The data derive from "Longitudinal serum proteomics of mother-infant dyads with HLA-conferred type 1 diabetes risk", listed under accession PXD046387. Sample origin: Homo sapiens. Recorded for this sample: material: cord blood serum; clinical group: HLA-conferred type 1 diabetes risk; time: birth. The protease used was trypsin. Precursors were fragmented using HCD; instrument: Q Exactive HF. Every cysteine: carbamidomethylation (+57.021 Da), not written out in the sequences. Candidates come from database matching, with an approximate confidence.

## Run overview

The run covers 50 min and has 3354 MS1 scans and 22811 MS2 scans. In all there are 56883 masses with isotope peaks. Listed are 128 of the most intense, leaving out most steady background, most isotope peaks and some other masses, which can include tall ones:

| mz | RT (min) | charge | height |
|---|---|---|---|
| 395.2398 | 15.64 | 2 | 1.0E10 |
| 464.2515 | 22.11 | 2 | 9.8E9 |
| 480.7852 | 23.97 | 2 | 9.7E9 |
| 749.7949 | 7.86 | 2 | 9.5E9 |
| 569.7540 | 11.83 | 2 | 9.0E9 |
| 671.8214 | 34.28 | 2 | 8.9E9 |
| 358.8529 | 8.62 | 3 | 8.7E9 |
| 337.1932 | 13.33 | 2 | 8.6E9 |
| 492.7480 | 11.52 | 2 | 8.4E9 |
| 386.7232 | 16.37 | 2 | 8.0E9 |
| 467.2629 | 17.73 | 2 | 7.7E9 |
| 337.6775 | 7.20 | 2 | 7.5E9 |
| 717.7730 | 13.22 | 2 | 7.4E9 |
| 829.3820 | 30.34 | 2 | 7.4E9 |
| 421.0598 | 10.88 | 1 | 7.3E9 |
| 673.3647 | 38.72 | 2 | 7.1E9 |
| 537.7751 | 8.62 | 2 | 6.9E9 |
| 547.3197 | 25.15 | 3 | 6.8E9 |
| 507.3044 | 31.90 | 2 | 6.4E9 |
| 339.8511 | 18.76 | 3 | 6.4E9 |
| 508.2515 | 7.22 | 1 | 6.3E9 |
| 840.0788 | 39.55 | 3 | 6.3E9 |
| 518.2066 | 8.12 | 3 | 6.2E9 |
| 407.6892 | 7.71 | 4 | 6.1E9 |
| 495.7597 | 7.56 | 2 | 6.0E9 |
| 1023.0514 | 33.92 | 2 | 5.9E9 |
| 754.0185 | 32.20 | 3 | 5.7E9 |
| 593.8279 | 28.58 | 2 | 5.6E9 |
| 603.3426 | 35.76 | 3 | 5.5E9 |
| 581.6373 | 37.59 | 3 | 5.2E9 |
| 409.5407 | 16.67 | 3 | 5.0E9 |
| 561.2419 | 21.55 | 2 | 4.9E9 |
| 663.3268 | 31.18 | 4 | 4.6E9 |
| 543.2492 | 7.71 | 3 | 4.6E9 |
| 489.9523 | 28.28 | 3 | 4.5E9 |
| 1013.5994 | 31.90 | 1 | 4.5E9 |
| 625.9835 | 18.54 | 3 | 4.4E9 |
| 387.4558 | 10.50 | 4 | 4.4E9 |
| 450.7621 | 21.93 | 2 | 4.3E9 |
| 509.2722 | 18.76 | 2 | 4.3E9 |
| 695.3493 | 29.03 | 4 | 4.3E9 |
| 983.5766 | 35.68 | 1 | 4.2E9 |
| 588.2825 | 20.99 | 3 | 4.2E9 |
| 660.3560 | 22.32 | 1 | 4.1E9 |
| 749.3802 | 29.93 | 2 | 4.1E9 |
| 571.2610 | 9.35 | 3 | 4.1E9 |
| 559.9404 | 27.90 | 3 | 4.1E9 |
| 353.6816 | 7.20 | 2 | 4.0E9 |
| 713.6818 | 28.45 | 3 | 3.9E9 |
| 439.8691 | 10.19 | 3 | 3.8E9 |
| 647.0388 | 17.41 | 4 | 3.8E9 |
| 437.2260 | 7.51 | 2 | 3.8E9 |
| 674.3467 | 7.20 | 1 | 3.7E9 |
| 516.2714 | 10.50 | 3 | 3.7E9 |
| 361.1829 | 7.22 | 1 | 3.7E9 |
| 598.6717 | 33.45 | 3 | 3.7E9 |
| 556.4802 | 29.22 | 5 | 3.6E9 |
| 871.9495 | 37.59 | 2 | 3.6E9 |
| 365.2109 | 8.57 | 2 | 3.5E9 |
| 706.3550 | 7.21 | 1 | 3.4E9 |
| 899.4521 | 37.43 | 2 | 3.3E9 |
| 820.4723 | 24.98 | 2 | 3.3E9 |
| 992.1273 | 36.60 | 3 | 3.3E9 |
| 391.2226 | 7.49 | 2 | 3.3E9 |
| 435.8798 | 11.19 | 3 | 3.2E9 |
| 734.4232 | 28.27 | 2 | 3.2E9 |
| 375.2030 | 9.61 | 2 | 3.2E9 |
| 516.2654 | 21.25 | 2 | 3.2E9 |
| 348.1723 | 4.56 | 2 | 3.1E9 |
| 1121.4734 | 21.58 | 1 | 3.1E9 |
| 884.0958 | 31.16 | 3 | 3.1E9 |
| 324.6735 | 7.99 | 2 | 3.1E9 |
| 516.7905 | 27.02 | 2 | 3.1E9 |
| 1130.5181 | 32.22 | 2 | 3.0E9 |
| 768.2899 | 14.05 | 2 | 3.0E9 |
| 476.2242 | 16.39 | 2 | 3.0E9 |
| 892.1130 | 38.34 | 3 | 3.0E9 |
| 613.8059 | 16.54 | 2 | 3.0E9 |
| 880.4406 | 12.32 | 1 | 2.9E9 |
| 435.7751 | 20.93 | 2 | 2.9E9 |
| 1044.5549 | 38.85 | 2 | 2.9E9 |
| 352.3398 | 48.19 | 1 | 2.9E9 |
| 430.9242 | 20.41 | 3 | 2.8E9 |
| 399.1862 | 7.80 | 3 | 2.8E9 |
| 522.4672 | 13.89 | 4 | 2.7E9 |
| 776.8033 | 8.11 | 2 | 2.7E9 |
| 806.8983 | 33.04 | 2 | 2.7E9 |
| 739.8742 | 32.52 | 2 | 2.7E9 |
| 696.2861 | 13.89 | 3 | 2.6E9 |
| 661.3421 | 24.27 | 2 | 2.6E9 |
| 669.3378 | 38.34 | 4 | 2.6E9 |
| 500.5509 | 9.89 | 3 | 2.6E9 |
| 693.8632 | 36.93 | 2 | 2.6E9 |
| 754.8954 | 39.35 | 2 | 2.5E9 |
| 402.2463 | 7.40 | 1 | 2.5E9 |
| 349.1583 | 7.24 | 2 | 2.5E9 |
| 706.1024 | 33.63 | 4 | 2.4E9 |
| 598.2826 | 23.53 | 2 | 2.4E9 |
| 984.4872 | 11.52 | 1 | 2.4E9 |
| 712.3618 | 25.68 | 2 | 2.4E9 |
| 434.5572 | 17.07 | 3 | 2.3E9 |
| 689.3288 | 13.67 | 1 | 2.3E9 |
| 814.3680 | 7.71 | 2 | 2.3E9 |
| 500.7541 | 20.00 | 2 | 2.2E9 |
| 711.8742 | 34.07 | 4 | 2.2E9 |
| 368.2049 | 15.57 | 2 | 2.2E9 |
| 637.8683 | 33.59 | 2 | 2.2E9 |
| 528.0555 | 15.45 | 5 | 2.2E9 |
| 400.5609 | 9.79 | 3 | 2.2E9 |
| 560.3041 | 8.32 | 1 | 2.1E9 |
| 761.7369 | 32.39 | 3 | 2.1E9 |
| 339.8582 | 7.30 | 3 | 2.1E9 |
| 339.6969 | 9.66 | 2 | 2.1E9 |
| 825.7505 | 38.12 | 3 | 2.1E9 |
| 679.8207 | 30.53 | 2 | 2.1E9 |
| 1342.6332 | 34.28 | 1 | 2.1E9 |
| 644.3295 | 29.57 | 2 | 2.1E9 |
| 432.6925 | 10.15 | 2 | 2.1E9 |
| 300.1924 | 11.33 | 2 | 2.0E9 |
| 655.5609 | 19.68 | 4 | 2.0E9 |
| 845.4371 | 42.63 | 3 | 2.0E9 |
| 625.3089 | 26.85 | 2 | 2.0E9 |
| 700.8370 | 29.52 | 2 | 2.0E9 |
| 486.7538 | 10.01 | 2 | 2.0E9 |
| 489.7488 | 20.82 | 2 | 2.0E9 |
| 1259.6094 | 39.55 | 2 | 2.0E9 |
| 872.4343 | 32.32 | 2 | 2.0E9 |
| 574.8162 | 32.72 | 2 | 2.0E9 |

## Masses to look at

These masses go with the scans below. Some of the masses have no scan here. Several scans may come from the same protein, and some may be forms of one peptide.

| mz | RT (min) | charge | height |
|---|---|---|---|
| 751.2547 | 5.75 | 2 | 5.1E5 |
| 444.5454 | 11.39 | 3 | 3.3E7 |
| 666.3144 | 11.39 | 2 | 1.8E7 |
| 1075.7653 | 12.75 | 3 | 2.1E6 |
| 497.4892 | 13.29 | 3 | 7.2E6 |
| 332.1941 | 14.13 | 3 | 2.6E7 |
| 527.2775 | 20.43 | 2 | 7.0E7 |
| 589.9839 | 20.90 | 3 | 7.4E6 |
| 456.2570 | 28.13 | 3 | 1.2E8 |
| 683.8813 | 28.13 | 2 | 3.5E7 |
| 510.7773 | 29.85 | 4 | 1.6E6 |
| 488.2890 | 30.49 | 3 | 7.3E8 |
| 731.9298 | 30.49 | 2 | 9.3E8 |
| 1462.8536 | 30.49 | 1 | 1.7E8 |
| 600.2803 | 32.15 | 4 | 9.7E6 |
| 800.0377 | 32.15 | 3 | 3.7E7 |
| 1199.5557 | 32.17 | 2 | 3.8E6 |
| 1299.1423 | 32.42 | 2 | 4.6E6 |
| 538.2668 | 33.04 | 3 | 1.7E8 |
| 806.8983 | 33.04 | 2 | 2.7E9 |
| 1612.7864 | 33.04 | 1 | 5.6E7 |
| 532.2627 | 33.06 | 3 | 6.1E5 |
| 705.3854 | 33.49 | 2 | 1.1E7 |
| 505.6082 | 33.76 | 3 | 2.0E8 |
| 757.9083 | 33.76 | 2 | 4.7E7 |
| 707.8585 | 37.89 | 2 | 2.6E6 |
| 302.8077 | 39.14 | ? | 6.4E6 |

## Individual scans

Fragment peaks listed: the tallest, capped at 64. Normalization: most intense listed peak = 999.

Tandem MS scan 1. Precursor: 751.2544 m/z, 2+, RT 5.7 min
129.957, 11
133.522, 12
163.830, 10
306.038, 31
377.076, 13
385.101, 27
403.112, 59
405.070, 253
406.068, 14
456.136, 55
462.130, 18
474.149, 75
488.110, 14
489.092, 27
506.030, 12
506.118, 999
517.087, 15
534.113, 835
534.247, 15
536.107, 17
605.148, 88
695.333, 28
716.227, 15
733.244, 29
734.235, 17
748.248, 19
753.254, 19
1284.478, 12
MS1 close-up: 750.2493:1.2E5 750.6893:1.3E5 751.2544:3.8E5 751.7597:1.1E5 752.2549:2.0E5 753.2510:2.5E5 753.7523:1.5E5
Best hit: no reliable match

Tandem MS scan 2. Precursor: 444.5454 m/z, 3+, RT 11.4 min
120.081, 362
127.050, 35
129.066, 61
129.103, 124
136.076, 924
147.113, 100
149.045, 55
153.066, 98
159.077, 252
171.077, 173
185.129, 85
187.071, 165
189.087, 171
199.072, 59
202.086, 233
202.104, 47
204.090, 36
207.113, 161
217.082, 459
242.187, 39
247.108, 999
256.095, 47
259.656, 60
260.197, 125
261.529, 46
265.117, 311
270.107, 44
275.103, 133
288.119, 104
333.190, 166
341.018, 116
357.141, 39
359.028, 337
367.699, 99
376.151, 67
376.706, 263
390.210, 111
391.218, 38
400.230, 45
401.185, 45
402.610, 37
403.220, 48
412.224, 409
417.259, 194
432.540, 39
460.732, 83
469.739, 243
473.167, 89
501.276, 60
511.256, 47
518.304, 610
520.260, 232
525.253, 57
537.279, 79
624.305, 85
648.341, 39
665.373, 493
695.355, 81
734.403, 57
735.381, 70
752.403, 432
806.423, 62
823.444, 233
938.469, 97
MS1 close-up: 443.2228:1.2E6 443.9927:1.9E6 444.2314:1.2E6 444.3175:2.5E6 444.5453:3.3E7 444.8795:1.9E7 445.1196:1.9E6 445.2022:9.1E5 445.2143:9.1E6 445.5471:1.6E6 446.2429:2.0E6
Best hit: EYTDASFTNRK [very strong, 99%]
Matched peaks:
mz,ion
120.081,Imm-F
129.103,y1-H2O
136.076,Imm-Y
147.113,y1
159.077,int. AS
187.071,int. DA
189.087,int. TD-CO
199.072,int. TD-H2O
217.082,int. TD
259.656,y4++
265.117,a2
270.107,int. TDA-H2O
275.103,b2-H2O
288.119,int. TDA
333.190,y5++
367.699,y6-H2O++
376.151,b3-H2O
376.706,y6++
400.230,y3-NH3
403.220,y7-H2O++
412.224,y7++
417.259,y3
460.732,y8-H2O++
469.739,y8++
501.276,y4-NH3
511.256,y9-H2O++
518.304,y4
520.260,y9++
648.341,y5-NH3
665.373,y5
735.381,y6-NH3
752.403,y6
823.444,y7
938.469,y8

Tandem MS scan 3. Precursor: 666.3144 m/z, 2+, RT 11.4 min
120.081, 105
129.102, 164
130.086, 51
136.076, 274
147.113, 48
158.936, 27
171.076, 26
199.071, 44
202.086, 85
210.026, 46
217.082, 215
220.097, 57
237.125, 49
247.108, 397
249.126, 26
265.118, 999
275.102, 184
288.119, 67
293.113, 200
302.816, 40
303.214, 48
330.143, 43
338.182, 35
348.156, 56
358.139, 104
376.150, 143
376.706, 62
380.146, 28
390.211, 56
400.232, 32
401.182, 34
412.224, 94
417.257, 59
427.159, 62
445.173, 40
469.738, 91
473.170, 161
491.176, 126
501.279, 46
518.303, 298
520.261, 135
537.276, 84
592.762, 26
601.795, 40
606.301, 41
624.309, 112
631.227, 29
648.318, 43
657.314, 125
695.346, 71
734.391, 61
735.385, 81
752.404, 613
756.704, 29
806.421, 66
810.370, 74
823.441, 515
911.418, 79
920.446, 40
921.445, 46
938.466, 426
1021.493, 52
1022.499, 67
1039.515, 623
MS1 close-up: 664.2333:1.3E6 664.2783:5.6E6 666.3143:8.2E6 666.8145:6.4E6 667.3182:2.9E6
The same neutral mass as scan 2, in a different charge state and at about the same time. Recurring here: scan 2's y4, y6, y6++, y7, y7++, y8, y8++ and y9++.
Best hit: EYTDASFTNRK [very strong, 99%]
Matched peaks:
mz,ion
120.081,Imm-F
129.102,y1-H2O
130.086,y1-NH3
136.076,Imm-Y
147.113,y1
199.071,int. TD-H2O
217.082,int. TD
265.118,a2
275.102,b2-H2O
288.119,int. TDA
293.113,b2
303.214,y2
376.150,b3-H2O
376.706,y6++
380.146,int. YTD
400.232,y3-NH3
412.224,y7++
417.257,y3
469.738,y8++
491.176,b4-H2O
501.279,y4-NH3
518.303,y4
520.261,y9++
601.795,y10++
657.314,precursor-H2O++
734.391,y6-H2O
735.385,y6-NH3
752.404,y6
806.421,y7-NH3
823.441,y7
921.445,y8-NH3
938.466,y8
1039.515,y9

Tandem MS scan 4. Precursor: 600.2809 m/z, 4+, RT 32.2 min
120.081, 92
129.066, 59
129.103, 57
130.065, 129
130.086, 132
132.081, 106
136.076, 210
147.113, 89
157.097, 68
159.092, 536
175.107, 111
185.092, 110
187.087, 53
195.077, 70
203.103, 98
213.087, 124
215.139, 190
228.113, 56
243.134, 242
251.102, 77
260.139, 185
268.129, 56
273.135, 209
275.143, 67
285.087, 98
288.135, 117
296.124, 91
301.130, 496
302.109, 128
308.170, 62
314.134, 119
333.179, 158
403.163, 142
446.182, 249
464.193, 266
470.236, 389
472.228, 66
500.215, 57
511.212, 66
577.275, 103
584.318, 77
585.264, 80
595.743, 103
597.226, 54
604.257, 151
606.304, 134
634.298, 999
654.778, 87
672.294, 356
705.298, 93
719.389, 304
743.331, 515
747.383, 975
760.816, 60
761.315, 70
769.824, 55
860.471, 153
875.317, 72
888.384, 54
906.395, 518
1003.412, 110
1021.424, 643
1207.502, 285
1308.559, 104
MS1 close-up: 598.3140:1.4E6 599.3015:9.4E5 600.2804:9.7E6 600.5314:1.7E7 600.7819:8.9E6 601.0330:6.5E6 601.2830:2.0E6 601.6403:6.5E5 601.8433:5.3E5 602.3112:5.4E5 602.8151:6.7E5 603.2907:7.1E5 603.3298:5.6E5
Best hit: HYYIGIIETTWDYASDHGEK [very strong, 99%]
Matched peaks:
mz,ion
129.103,y1-H2O
130.086,y1-NH3
136.076,Imm-Y
147.113,y1
159.092,Imm-W
175.107,int. TT-CO
185.092,int. TT-H2O
203.103,int. TT
215.139,int. IE-CO
243.134,int. IE
260.139,int. TW-CO
273.135,a2
288.135,int. TW
301.130,b2
333.179,y3
403.163,int. TWD
446.182,b3-H2O
464.193,b3
470.236,y4
511.212,y9++
577.275,b4
585.264,y5
595.743,y10-NH3++
604.257,y10++
606.304,a5
634.298,b5
654.778,y11++
672.294,y6
705.298,y12++
719.389,a6
743.331,y7
747.383,b6
760.816,y13-H2O++
761.315,y13-NH3++
769.824,y13++
860.471,b7
888.384,y8-H2O
906.395,y8
1003.412,y9-H2O
1021.424,y9
1207.502,y10
1308.559,y11

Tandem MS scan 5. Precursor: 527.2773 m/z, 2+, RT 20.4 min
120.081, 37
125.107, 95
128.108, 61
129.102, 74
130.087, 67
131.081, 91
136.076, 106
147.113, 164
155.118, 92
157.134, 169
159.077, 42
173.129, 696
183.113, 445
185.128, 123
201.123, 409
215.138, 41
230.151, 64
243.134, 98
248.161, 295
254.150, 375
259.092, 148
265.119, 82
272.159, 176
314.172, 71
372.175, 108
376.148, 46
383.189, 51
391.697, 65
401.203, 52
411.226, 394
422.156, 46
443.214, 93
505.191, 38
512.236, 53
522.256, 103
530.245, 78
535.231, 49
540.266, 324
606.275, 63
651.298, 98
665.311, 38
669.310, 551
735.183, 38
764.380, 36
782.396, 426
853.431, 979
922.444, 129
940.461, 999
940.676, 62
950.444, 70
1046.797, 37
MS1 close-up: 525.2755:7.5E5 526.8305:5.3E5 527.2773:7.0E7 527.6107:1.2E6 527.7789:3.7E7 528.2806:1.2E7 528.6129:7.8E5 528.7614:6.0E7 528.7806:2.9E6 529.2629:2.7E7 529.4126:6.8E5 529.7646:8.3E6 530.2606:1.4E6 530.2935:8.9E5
Best hit: LSALEEYTK [very strong, 99%]
Matched peaks:
mz,ion
129.102,y1-H2O
130.087,y1-NH3
131.081,int. SA-CO
136.076,Imm-Y
147.113,y1
157.134,int. AL-CO
159.077,int. SA
173.129,a2
183.113,b2-H2O
185.128,int. AL
201.123,b2
215.138,int. LE-CO
230.151,y2-H2O
243.134,int. LE
248.161,y2
254.150,b3-H2O
259.092,int. EE
265.119,int. YT
272.159,b3
314.172,int. ALE
372.175,int. LEE
383.189,y6-NH3++
391.697,y6++
401.203,int. SALE
411.226,y3
422.156,int. EEY
443.214,int. ALEE
522.256,y4-H2O
540.266,y4
651.298,y5-H2O
669.310,y5
764.380,y6-H2O
782.396,y6
853.431,y7
922.444,y8-H2O
940.461,y8

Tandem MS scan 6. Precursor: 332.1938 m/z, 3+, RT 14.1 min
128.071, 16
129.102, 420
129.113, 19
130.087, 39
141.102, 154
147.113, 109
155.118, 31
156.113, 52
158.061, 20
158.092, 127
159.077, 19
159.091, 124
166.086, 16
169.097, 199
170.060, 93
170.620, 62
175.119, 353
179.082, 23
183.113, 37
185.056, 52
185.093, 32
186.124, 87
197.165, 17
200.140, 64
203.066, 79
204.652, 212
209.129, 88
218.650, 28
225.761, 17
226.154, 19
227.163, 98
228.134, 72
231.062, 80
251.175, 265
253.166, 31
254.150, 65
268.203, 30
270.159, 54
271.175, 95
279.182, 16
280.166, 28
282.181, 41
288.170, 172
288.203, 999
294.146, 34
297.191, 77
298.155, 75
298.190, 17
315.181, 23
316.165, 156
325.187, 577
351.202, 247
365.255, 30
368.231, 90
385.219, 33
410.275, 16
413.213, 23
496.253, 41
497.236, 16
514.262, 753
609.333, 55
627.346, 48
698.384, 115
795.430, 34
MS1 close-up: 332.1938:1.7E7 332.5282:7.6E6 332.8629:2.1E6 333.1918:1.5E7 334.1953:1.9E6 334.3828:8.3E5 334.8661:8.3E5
Best hit: AKPALED[Dehydrated]LR [moderate, 80%] / AKPALE[Dehydrated]DLR [very weak, 10%]
Too few site-determining ions to place the modification firmly.
Matched peaks under the best match:
mz,ion
129.113,Imm-R
141.102,int. PA-CO
158.092,y1-NH3
169.097,int. PA
175.119,y1
183.113,b2-NH3
200.140,b2
226.154,int. KP
271.175,y2-NH3
279.182,b3-H2O
280.166,b3-NH3
282.181,int. PAL
288.203,y2
297.191,b3
351.202,b4-NH3
368.231,b4
385.219,y3
410.275,int. KPAL
496.253,y4-H2O
497.236,y4-NH3
514.262,y4
609.333,y5-H2O
627.346,y5
698.384,y6
795.430,y7

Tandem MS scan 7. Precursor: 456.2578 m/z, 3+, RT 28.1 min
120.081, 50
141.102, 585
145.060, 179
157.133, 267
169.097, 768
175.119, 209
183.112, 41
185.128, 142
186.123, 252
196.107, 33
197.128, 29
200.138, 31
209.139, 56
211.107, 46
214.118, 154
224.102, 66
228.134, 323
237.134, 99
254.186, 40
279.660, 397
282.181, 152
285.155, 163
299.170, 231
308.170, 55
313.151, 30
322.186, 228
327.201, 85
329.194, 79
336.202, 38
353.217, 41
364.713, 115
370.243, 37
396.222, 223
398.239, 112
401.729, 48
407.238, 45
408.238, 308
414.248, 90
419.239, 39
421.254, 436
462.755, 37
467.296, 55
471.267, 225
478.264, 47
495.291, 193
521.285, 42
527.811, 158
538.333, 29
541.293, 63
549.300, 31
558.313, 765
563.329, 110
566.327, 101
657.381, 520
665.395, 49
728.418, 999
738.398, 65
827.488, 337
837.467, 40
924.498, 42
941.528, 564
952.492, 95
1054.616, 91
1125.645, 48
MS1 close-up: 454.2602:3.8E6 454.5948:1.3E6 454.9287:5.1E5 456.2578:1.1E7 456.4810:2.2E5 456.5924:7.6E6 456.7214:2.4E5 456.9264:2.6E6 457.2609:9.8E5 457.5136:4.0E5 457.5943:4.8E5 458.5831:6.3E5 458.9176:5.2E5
Best hit: GSPAINVAVHVFR [very strong, 99%]
Matched peaks:
mz,ion
120.081,Imm-F
141.102,int. PA-CO
145.060,b2
157.133,int. AI-CO
169.097,int. PA
175.119,y1
185.128,int. AI
200.138,int. IN-CO
209.139,int. VH-CO
214.118,a3
224.102,b3-H2O
228.134,int. IN
237.134,int. VH
279.660,y4++
282.181,int. PAI
285.155,a4
299.170,int. AIN
308.170,int. AVH
313.151,b4
322.186,y2
327.201,int. INV
329.194,y5++
336.202,int. VHV
364.713,y6++
396.222,int. PAIN
398.239,int. AINV
407.238,int. VAVH
408.238,y11+++
414.248,y7++
421.254,y3
462.755,y8-NH3++
471.267,y8++
495.291,int. PAINV
527.811,y9++
558.313,y4
563.329,y10++
566.327,int. PAINVA
657.381,y5
728.418,y6
827.488,y7
924.498,y8-NH3
941.528,y8
1054.616,y9
1125.645,y10

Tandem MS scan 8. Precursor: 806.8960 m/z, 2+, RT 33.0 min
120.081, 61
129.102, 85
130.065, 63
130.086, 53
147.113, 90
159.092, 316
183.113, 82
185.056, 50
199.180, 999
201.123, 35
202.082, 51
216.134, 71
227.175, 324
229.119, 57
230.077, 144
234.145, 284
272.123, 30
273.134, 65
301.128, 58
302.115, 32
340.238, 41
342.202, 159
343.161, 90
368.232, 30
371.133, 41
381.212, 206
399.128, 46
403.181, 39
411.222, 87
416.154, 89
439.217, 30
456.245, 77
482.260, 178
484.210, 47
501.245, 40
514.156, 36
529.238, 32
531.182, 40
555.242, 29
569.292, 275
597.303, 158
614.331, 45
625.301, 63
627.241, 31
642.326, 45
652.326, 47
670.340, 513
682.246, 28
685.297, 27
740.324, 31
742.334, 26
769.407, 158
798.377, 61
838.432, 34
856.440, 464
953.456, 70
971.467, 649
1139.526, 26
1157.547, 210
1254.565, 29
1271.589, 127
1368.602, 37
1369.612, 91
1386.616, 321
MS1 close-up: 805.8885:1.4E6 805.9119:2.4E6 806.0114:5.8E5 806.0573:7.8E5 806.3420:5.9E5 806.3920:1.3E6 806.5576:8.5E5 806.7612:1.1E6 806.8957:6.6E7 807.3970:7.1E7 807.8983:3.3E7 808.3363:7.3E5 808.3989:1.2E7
Best hit: LLDNWDSVTSTFSK [very strong, 99%]
Matched peaks:
mz,ion
120.081,Imm-F
129.102,y1-H2O
130.086,y1-NH3
147.113,y1
159.092,Imm-W
183.113,int. VT-H2O
199.180,a2
201.123,int. VT
202.082,int. DN-CO
216.134,y2-H2O
227.175,b2
229.119,int. LD
230.077,int. DN
234.145,y2
273.134,int. NW-CO
301.128,int. NW
302.115,int. WD
342.202,b3
343.161,int. LDN
381.212,y3
403.181,int. DSVT
416.154,int. DNW
439.217,b4-NH3
456.245,b4
482.260,y4
529.238,int. LDNW
531.182,int. DNWD
569.292,y5
614.331,a5
625.301,b5-NH3
642.326,b5
652.326,y6-H2O
670.340,y6
685.297,y12-NH3++
740.324,b6-NH3
769.407,y7
798.377,precursor-NH3++
838.432,y8-H2O
856.440,y8
953.456,y9-H2O
971.467,y9
1139.526,y10-H2O
1157.547,y10
1254.565,y11-NH3
1271.589,y11
1368.602,y12-H2O
1386.616,y12

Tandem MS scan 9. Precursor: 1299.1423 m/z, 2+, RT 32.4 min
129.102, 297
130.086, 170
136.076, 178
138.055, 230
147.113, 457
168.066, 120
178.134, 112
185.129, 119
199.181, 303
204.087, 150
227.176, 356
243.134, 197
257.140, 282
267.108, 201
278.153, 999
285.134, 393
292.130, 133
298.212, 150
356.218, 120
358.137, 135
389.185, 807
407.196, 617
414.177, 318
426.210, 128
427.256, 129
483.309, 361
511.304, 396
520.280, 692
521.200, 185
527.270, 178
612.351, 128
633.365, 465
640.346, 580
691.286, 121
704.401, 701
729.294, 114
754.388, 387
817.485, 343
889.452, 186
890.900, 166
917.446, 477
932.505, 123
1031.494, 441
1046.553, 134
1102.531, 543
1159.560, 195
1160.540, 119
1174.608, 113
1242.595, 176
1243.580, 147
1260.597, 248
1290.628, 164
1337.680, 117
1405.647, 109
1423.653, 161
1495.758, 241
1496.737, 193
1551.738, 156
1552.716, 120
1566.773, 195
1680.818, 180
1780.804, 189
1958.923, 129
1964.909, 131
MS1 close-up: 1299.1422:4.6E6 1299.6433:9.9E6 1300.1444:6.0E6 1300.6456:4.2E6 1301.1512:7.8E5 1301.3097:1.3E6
Best hit: IIFHENYNAGTYQNDIALIEMK [very strong, 99%]
Matched peaks:
mz,ion
129.102,y1-H2O
130.086,y1-NH3
136.076,Imm-Y
147.113,y1
185.129,int. IA
199.181,a2
227.176,b2
243.134,int. IE
257.140,int. FH-CO
267.108,int. HE
278.153,y2
285.134,int. FH
292.130,int. YQ
298.212,int. IAL
356.218,int. LIE
358.137,int. QND
389.185,y3-H2O
407.196,y3
414.177,int. FHE
427.256,int. ALIE
483.309,a4
511.304,b4
520.280,y4
521.200,int. ENYN
612.351,a5
633.365,y5
640.346,b5
704.401,y6
754.388,b6
817.485,y7
889.452,a7
890.900,b15++
917.446,b7
932.505,y8
1031.494,b8
1046.553,y9
1102.531,b9
1159.560,b10
1174.608,y10
1242.595,y21++
1243.580,b11-NH3
1260.597,b11
1290.628,precursor-NH3++
1337.680,y11
1405.647,b12-H2O
1423.653,b12
1495.758,y13
1551.738,b13
1566.773,y14
1680.818,y15
1780.804,b15
1964.909,b17

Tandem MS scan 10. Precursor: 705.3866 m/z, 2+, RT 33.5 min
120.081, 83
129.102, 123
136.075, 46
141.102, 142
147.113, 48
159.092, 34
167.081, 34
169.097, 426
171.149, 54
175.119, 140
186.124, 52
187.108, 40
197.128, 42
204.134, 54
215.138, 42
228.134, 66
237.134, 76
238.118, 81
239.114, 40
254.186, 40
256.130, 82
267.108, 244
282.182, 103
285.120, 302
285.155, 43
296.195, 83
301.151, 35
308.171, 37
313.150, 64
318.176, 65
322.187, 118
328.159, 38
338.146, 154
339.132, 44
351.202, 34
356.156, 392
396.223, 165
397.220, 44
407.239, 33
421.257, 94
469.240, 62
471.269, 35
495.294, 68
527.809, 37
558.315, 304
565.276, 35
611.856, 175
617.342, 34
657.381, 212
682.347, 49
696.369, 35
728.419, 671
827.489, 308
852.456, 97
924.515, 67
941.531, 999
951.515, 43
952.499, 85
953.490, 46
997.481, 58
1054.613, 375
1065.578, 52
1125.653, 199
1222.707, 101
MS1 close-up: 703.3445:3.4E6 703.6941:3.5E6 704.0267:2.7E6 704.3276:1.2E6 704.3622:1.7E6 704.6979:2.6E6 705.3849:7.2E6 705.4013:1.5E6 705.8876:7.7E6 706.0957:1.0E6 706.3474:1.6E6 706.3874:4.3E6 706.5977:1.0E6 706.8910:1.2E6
Relative to scan 7, the neutral mass is about 43.01 Da heavier. Shared peaks include that scan's y5, y6, y7, y8, y8++, y9, y9++ and y10. Shifted by that mass: scan 7's b4 to 356.156.
Best hit: [Carbamyl]-GSPAINVAVHVFR [moderate, 80%]
Matched peaks:
mz,ion
120.081,Imm-F
141.102,int. PA-CO
169.097,int. PA
175.119,y1
228.134,int. IN
237.134,int. VH
238.118,int. SPA-H2O
256.130,int. SPA
267.108,b3-H2O
282.182,int. PAI
285.120,b3
285.155,int. NVA
308.171,int. AVH
322.187,y2
328.159,a4
338.146,b4-H2O
356.156,b4
396.223,int. PAIN
407.239,int. VAVH
421.257,y3
469.240,b5
471.269,y8++
495.294,int. PAINV
527.809,y9++
558.315,y4
565.276,b6-H2O
611.856,y11++
657.381,y5
682.347,b7
728.419,y6
827.489,y7
852.456,b9
941.531,y8
1054.613,y9
1125.653,y10
1222.707,y11

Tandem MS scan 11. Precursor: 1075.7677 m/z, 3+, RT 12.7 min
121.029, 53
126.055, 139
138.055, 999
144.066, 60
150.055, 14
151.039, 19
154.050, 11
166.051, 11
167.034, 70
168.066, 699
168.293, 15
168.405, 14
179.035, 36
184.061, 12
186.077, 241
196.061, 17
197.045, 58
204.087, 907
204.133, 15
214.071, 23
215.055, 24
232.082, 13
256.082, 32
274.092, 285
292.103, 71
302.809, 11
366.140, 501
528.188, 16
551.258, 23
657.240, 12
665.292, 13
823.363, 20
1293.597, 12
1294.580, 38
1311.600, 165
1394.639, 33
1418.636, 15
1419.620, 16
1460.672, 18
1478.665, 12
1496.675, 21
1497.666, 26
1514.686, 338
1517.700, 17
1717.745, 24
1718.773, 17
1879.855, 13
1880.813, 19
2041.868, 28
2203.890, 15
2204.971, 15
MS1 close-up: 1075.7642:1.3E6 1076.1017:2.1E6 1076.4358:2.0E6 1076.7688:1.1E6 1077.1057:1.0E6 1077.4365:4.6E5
Best hit: FLNN[Glycan:HexNAc4Hex5NeuAc1]GTCTAEGK [strong, 90%]
Matched peaks:
mz,ion
138.055,HexNAc fragment
144.066,HexNAc fragment
168.066,HexNAc-2H2O
186.077,HexNAc-H2O
204.087,HexNAc
204.133,y2
274.092,NeuAc-H2O
292.103,NeuAc
366.140,HexHexNAc
528.188,Hex2HexNAc
657.240,HexHexNAcNeuAc
665.292,y6
823.363,y8
1311.600,Y0
1514.686,Y1
1717.745,Y2
2041.868,Y4
2203.890,Y5

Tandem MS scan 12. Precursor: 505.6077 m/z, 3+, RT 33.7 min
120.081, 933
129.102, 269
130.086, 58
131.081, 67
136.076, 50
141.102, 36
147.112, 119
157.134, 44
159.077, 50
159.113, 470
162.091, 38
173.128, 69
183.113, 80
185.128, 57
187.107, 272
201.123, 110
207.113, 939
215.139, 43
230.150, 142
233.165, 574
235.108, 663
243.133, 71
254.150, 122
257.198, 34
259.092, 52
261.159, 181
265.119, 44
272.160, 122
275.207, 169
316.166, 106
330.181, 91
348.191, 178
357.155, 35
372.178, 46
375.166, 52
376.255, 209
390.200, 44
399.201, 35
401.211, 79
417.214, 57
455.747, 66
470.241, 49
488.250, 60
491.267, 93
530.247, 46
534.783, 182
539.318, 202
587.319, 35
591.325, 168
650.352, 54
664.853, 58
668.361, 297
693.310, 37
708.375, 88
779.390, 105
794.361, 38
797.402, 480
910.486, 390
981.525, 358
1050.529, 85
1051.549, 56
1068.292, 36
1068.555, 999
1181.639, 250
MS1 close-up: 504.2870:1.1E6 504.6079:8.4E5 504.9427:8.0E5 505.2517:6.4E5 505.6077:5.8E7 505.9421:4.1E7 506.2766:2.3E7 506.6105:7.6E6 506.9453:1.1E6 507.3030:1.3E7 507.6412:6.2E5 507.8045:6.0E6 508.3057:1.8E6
Best hit: VSFLSALEEYTKK [very strong, 99%]
Matched peaks:
mz,ion
120.081,Imm-F
129.102,y1-H2O
130.086,y1-NH3
131.081,int. SA-CO
136.076,Imm-Y
147.112,y1
157.134,int. AL-CO
159.077,int. SA
159.113,a2
173.128,int. LS-CO
183.113,int. LS-H2O
185.128,int. AL
187.107,b2
201.123,int. LS
207.113,int. SF-CO
215.139,int. LE-CO
230.150,int. TK
235.108,int. SF
243.133,int. LE
254.150,int. LSA-H2O
257.198,y2-H2O
259.092,int. EE
261.159,y4-H2O++
265.119,int. YT
272.160,int. LSA
275.207,y2
316.166,b3-H2O
330.181,int. SFL-H2O
348.191,int. SFL
372.178,int. LEE
376.255,y3
390.200,y6-H2O++
399.201,y6++
455.747,y7++
491.267,y8++
534.783,y9++
539.318,y4
587.319,b6-H2O
591.325,y10++
650.352,y5-H2O
664.853,y11++
668.361,y5
708.375,y12++
779.390,y6-H2O
797.402,y6
910.486,y7
981.525,y8
1068.555,y9
1181.639,y10

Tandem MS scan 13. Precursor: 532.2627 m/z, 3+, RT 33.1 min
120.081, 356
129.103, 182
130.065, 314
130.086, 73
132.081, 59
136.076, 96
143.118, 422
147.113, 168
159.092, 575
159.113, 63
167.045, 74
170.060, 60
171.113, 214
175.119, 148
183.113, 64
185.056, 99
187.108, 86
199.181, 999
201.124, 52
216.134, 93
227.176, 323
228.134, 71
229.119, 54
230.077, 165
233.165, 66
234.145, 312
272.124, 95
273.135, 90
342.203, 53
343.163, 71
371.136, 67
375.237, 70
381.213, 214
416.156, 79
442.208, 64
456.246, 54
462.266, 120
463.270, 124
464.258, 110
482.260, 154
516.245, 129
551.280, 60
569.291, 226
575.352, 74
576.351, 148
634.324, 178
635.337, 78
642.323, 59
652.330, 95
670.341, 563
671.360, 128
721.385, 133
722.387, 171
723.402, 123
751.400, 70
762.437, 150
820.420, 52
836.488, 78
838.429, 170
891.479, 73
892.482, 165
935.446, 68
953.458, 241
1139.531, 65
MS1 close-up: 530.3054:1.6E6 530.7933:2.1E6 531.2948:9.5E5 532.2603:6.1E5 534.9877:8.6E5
Against scan 8, the neutral mass is about 18.01 Da lighter. Shared peaks include scan 8's b4, b5, y1, y2, y3, y4, y5 and y6. Shifted by that mass: that scan's y8 to 838.429, y9 to 953.458, y10 to 1139.531.
Best hit: LLDNWDS[Dehydrated]VTSTFSK [weak, 55%] / LLDNWDSVT[Dehydrated]STFSK [very weak, 20%]
Too few site-determining ions to place the modification firmly.
Matched peaks under the best match:
mz,ion
120.081,Imm-F
129.103,y1-H2O
130.086,y1-NH3
147.113,y1
159.092,Imm-W
167.045,int. DS[Dehydrated]-H2O
183.113,int. VT-H2O
185.056,int. DS[Dehydrated]
199.181,a2
201.124,int. VT
216.134,y2-H2O
227.176,b2
229.119,int. LD
230.077,int. DN
234.145,y2
342.203,b3
343.163,int. LDN
371.136,int. WDS[Dehydrated]
381.213,y3
416.156,int. DNW
456.246,b4
482.260,y4
551.280,y5-H2O
569.291,y5
642.323,b5
652.330,y6-H2O
670.341,y6
751.400,y7-H2O
820.420,y8-H2O
838.429,y8
935.446,y9-H2O
953.458,y9
1139.531,y10

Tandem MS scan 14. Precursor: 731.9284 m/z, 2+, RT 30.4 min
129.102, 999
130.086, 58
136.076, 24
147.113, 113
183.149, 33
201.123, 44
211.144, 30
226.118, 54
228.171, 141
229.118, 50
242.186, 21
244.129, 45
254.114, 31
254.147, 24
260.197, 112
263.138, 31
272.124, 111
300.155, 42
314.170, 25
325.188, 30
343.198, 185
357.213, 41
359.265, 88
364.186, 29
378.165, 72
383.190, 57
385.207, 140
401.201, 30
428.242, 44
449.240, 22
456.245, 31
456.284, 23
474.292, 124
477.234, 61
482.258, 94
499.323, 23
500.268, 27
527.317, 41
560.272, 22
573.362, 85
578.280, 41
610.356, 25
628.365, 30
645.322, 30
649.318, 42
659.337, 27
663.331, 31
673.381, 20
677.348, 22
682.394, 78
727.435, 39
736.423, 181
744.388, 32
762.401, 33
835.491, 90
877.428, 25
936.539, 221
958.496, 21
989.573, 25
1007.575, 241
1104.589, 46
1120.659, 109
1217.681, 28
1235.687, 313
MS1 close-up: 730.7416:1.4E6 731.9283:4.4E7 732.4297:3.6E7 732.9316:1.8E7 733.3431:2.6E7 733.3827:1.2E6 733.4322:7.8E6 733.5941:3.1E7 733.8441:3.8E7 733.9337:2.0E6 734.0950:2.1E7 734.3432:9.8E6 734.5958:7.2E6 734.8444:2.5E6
Best hit: VKDLATVYVDVLK [very strong, 99%]
Matched peaks:
mz,ion
129.102,y1-H2O
130.086,y1-NH3
136.076,Imm-Y
147.113,y1
201.123,int. TV
211.144,b2-NH3
228.171,b2
229.118,int. DL
242.186,y2-H2O
244.129,int. KD
260.197,y2
263.138,int. VY
300.155,int. DLA
314.170,int. VDV
325.188,b3-H2O
343.198,b3
357.213,int. KDL
359.265,y3
364.186,int. TVY
378.165,int. YVD
401.201,int. DLAT
456.284,b4
474.292,y4
477.234,int. VYVD
499.323,a5
527.317,b5
573.362,y5
610.356,b6-H2O
628.365,b6
682.394,y12++
727.435,b7
736.423,y6
835.491,y7
936.539,y8
989.573,b9
1007.575,y9
1104.589,b10
1120.659,y10
1217.681,y11-H2O
1235.687,y11

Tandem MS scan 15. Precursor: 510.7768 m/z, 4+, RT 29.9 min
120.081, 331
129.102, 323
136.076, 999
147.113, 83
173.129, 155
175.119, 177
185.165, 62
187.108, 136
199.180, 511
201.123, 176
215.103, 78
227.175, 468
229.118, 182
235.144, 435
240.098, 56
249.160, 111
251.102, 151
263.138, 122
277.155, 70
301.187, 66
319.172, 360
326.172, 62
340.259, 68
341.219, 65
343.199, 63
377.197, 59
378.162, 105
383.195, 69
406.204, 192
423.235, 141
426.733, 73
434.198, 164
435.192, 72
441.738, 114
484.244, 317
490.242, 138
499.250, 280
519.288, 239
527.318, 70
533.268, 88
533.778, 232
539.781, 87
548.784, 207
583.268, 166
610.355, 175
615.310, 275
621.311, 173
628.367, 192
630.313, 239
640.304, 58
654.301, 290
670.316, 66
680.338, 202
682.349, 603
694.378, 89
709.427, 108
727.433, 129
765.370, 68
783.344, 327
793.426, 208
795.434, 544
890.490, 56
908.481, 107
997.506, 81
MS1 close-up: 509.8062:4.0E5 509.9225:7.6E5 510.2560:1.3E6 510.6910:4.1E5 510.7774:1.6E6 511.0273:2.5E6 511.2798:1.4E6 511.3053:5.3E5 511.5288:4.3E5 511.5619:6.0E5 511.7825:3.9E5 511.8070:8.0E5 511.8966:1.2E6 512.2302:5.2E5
Best hit: unknown

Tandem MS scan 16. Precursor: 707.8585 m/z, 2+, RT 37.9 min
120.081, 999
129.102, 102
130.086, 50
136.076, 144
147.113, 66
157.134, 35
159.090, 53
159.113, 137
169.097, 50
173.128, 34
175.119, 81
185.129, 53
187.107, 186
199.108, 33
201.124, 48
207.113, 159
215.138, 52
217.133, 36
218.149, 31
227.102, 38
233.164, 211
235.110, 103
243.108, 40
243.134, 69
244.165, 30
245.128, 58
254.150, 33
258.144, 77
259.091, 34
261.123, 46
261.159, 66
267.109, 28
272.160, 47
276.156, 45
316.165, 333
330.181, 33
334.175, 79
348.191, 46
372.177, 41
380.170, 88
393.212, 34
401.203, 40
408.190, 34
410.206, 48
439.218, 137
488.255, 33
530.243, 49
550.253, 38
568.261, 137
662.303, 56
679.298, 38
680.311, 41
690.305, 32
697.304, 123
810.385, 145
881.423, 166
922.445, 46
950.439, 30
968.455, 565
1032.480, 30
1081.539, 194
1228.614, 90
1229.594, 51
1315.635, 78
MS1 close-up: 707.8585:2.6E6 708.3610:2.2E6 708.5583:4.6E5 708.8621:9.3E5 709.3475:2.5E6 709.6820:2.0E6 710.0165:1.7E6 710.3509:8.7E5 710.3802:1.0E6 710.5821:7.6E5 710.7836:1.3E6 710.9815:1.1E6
Against scan 12, the neutral mass is about 100.10 Da lighter. Recurring here: scan 12's b2 and y1. Shifted by that mass: that scan's y3 to 276.156 (y2 here), y4 to 439.218 (y3 here), y5 to 568.261 (y4 here), y6 to 697.304 (y5 here), y7 to 810.385 (y6 here).
Best hit: VSFLSALEEYT[Formyl]K [strong, 90%]
Matched peaks:
mz,ion
120.081,Imm-F
129.102,y1-H2O
130.086,y1-NH3
136.076,Imm-Y
147.113,y1
157.134,int. AL-CO
159.113,a2
169.097,b2-H2O
173.128,int. LS-CO
185.129,int. AL
187.107,b2
201.124,int. LS
215.138,int. LE-CO
233.164,int. FL-CO
243.134,int. LE
254.150,int. LSA-H2O
258.144,y2-H2O
259.091,int. EE
261.159,int. FL
272.160,int. LSA
276.156,y2
316.165,b3-H2O
330.181,int. SFL-H2O
334.175,b3
348.191,int. SFL
372.177,int. LEE
401.203,int. SALE
439.218,y3
550.253,y4-H2O
568.261,y4
679.298,y5-H2O
697.304,y5
810.385,y6
881.423,y7
950.439,y8-H2O
968.455,y8
1081.539,y9
1228.614,y10
1315.635,y11

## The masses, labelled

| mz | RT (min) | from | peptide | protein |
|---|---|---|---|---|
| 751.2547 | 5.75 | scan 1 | unknown | - |
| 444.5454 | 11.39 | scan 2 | EYTDASFTNRK | CP |
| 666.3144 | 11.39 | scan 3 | EYTDASFTNRK | CP |
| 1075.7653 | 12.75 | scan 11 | FLNN[Glycan:HexNAc4Hex5NeuAc1]GTCTAEGK | CFI |
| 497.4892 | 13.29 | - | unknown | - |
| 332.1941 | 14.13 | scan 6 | AKPALED[Dehydrated]LR (site uncertain) | APOA1 |
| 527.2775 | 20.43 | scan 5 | LSALEEYTK | APOA1 |
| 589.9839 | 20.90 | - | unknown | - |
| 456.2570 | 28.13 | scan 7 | GSPAINVAVHVFR | TTR |
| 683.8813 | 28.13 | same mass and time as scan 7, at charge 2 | GSPAINVAVHVFR | TTR |
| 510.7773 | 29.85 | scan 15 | unknown | - |
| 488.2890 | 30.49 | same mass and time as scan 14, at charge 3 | VKDLATVYVDVLK | APOA1 |
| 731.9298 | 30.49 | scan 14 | VKDLATVYVDVLK | APOA1 |
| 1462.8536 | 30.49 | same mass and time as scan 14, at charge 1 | VKDLATVYVDVLK | APOA1 |
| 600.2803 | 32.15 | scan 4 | HYYIGIIETTWDYASDHGEK | CP |
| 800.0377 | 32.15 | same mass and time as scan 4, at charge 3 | HYYIGIIETTWDYASDHGEK | CP |
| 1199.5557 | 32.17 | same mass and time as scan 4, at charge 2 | HYYIGIIETTWDYASDHGEK | CP |
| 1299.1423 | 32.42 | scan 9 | IIFHENYNAGTYQNDIALIEMK | CFI |
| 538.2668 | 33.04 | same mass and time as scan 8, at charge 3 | LLDNWDSVTSTFSK | APOA1 |
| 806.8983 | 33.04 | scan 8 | LLDNWDSVTSTFSK | APOA1 |
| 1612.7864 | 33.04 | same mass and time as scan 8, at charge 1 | LLDNWDSVTSTFSK | APOA1 |
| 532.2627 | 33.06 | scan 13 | LLDNWDS[Dehydrated]VTSTFSK (uncertain) | APOA1, if the peptide is right |
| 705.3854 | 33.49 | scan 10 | [Carbamyl]-GSPAINVAVHVFR (uncertain) | TTR, if the peptide is right |
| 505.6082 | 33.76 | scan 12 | VSFLSALEEYTKK | APOA1 |
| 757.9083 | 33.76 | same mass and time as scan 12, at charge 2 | VSFLSALEEYTKK | APOA1 |
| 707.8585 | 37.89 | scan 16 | VSFLSALEEYT[Formyl]K | APOA1 |
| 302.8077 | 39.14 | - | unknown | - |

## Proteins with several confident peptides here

- Scans 2, 3 and 4: 2 peptides of Ceruloplasmin (CP, P00450). These scans cover residues 23-42 and 427-437 of its 1065 residues.
- Scans 5, 6, 8, 12, 14 and 16: 6 peptides of Apolipoprotein A-I (APOA1, P02647). These scans cover residues 35-47, 70-83, 231-239 and 251-263 of its 267 residues. Scan 13 may belong here too.
- Scans 9 and 11: 2 peptides of Complement factor I (CFI, P05156). These scans cover residues 100-111 and 415-436 of its 583 residues.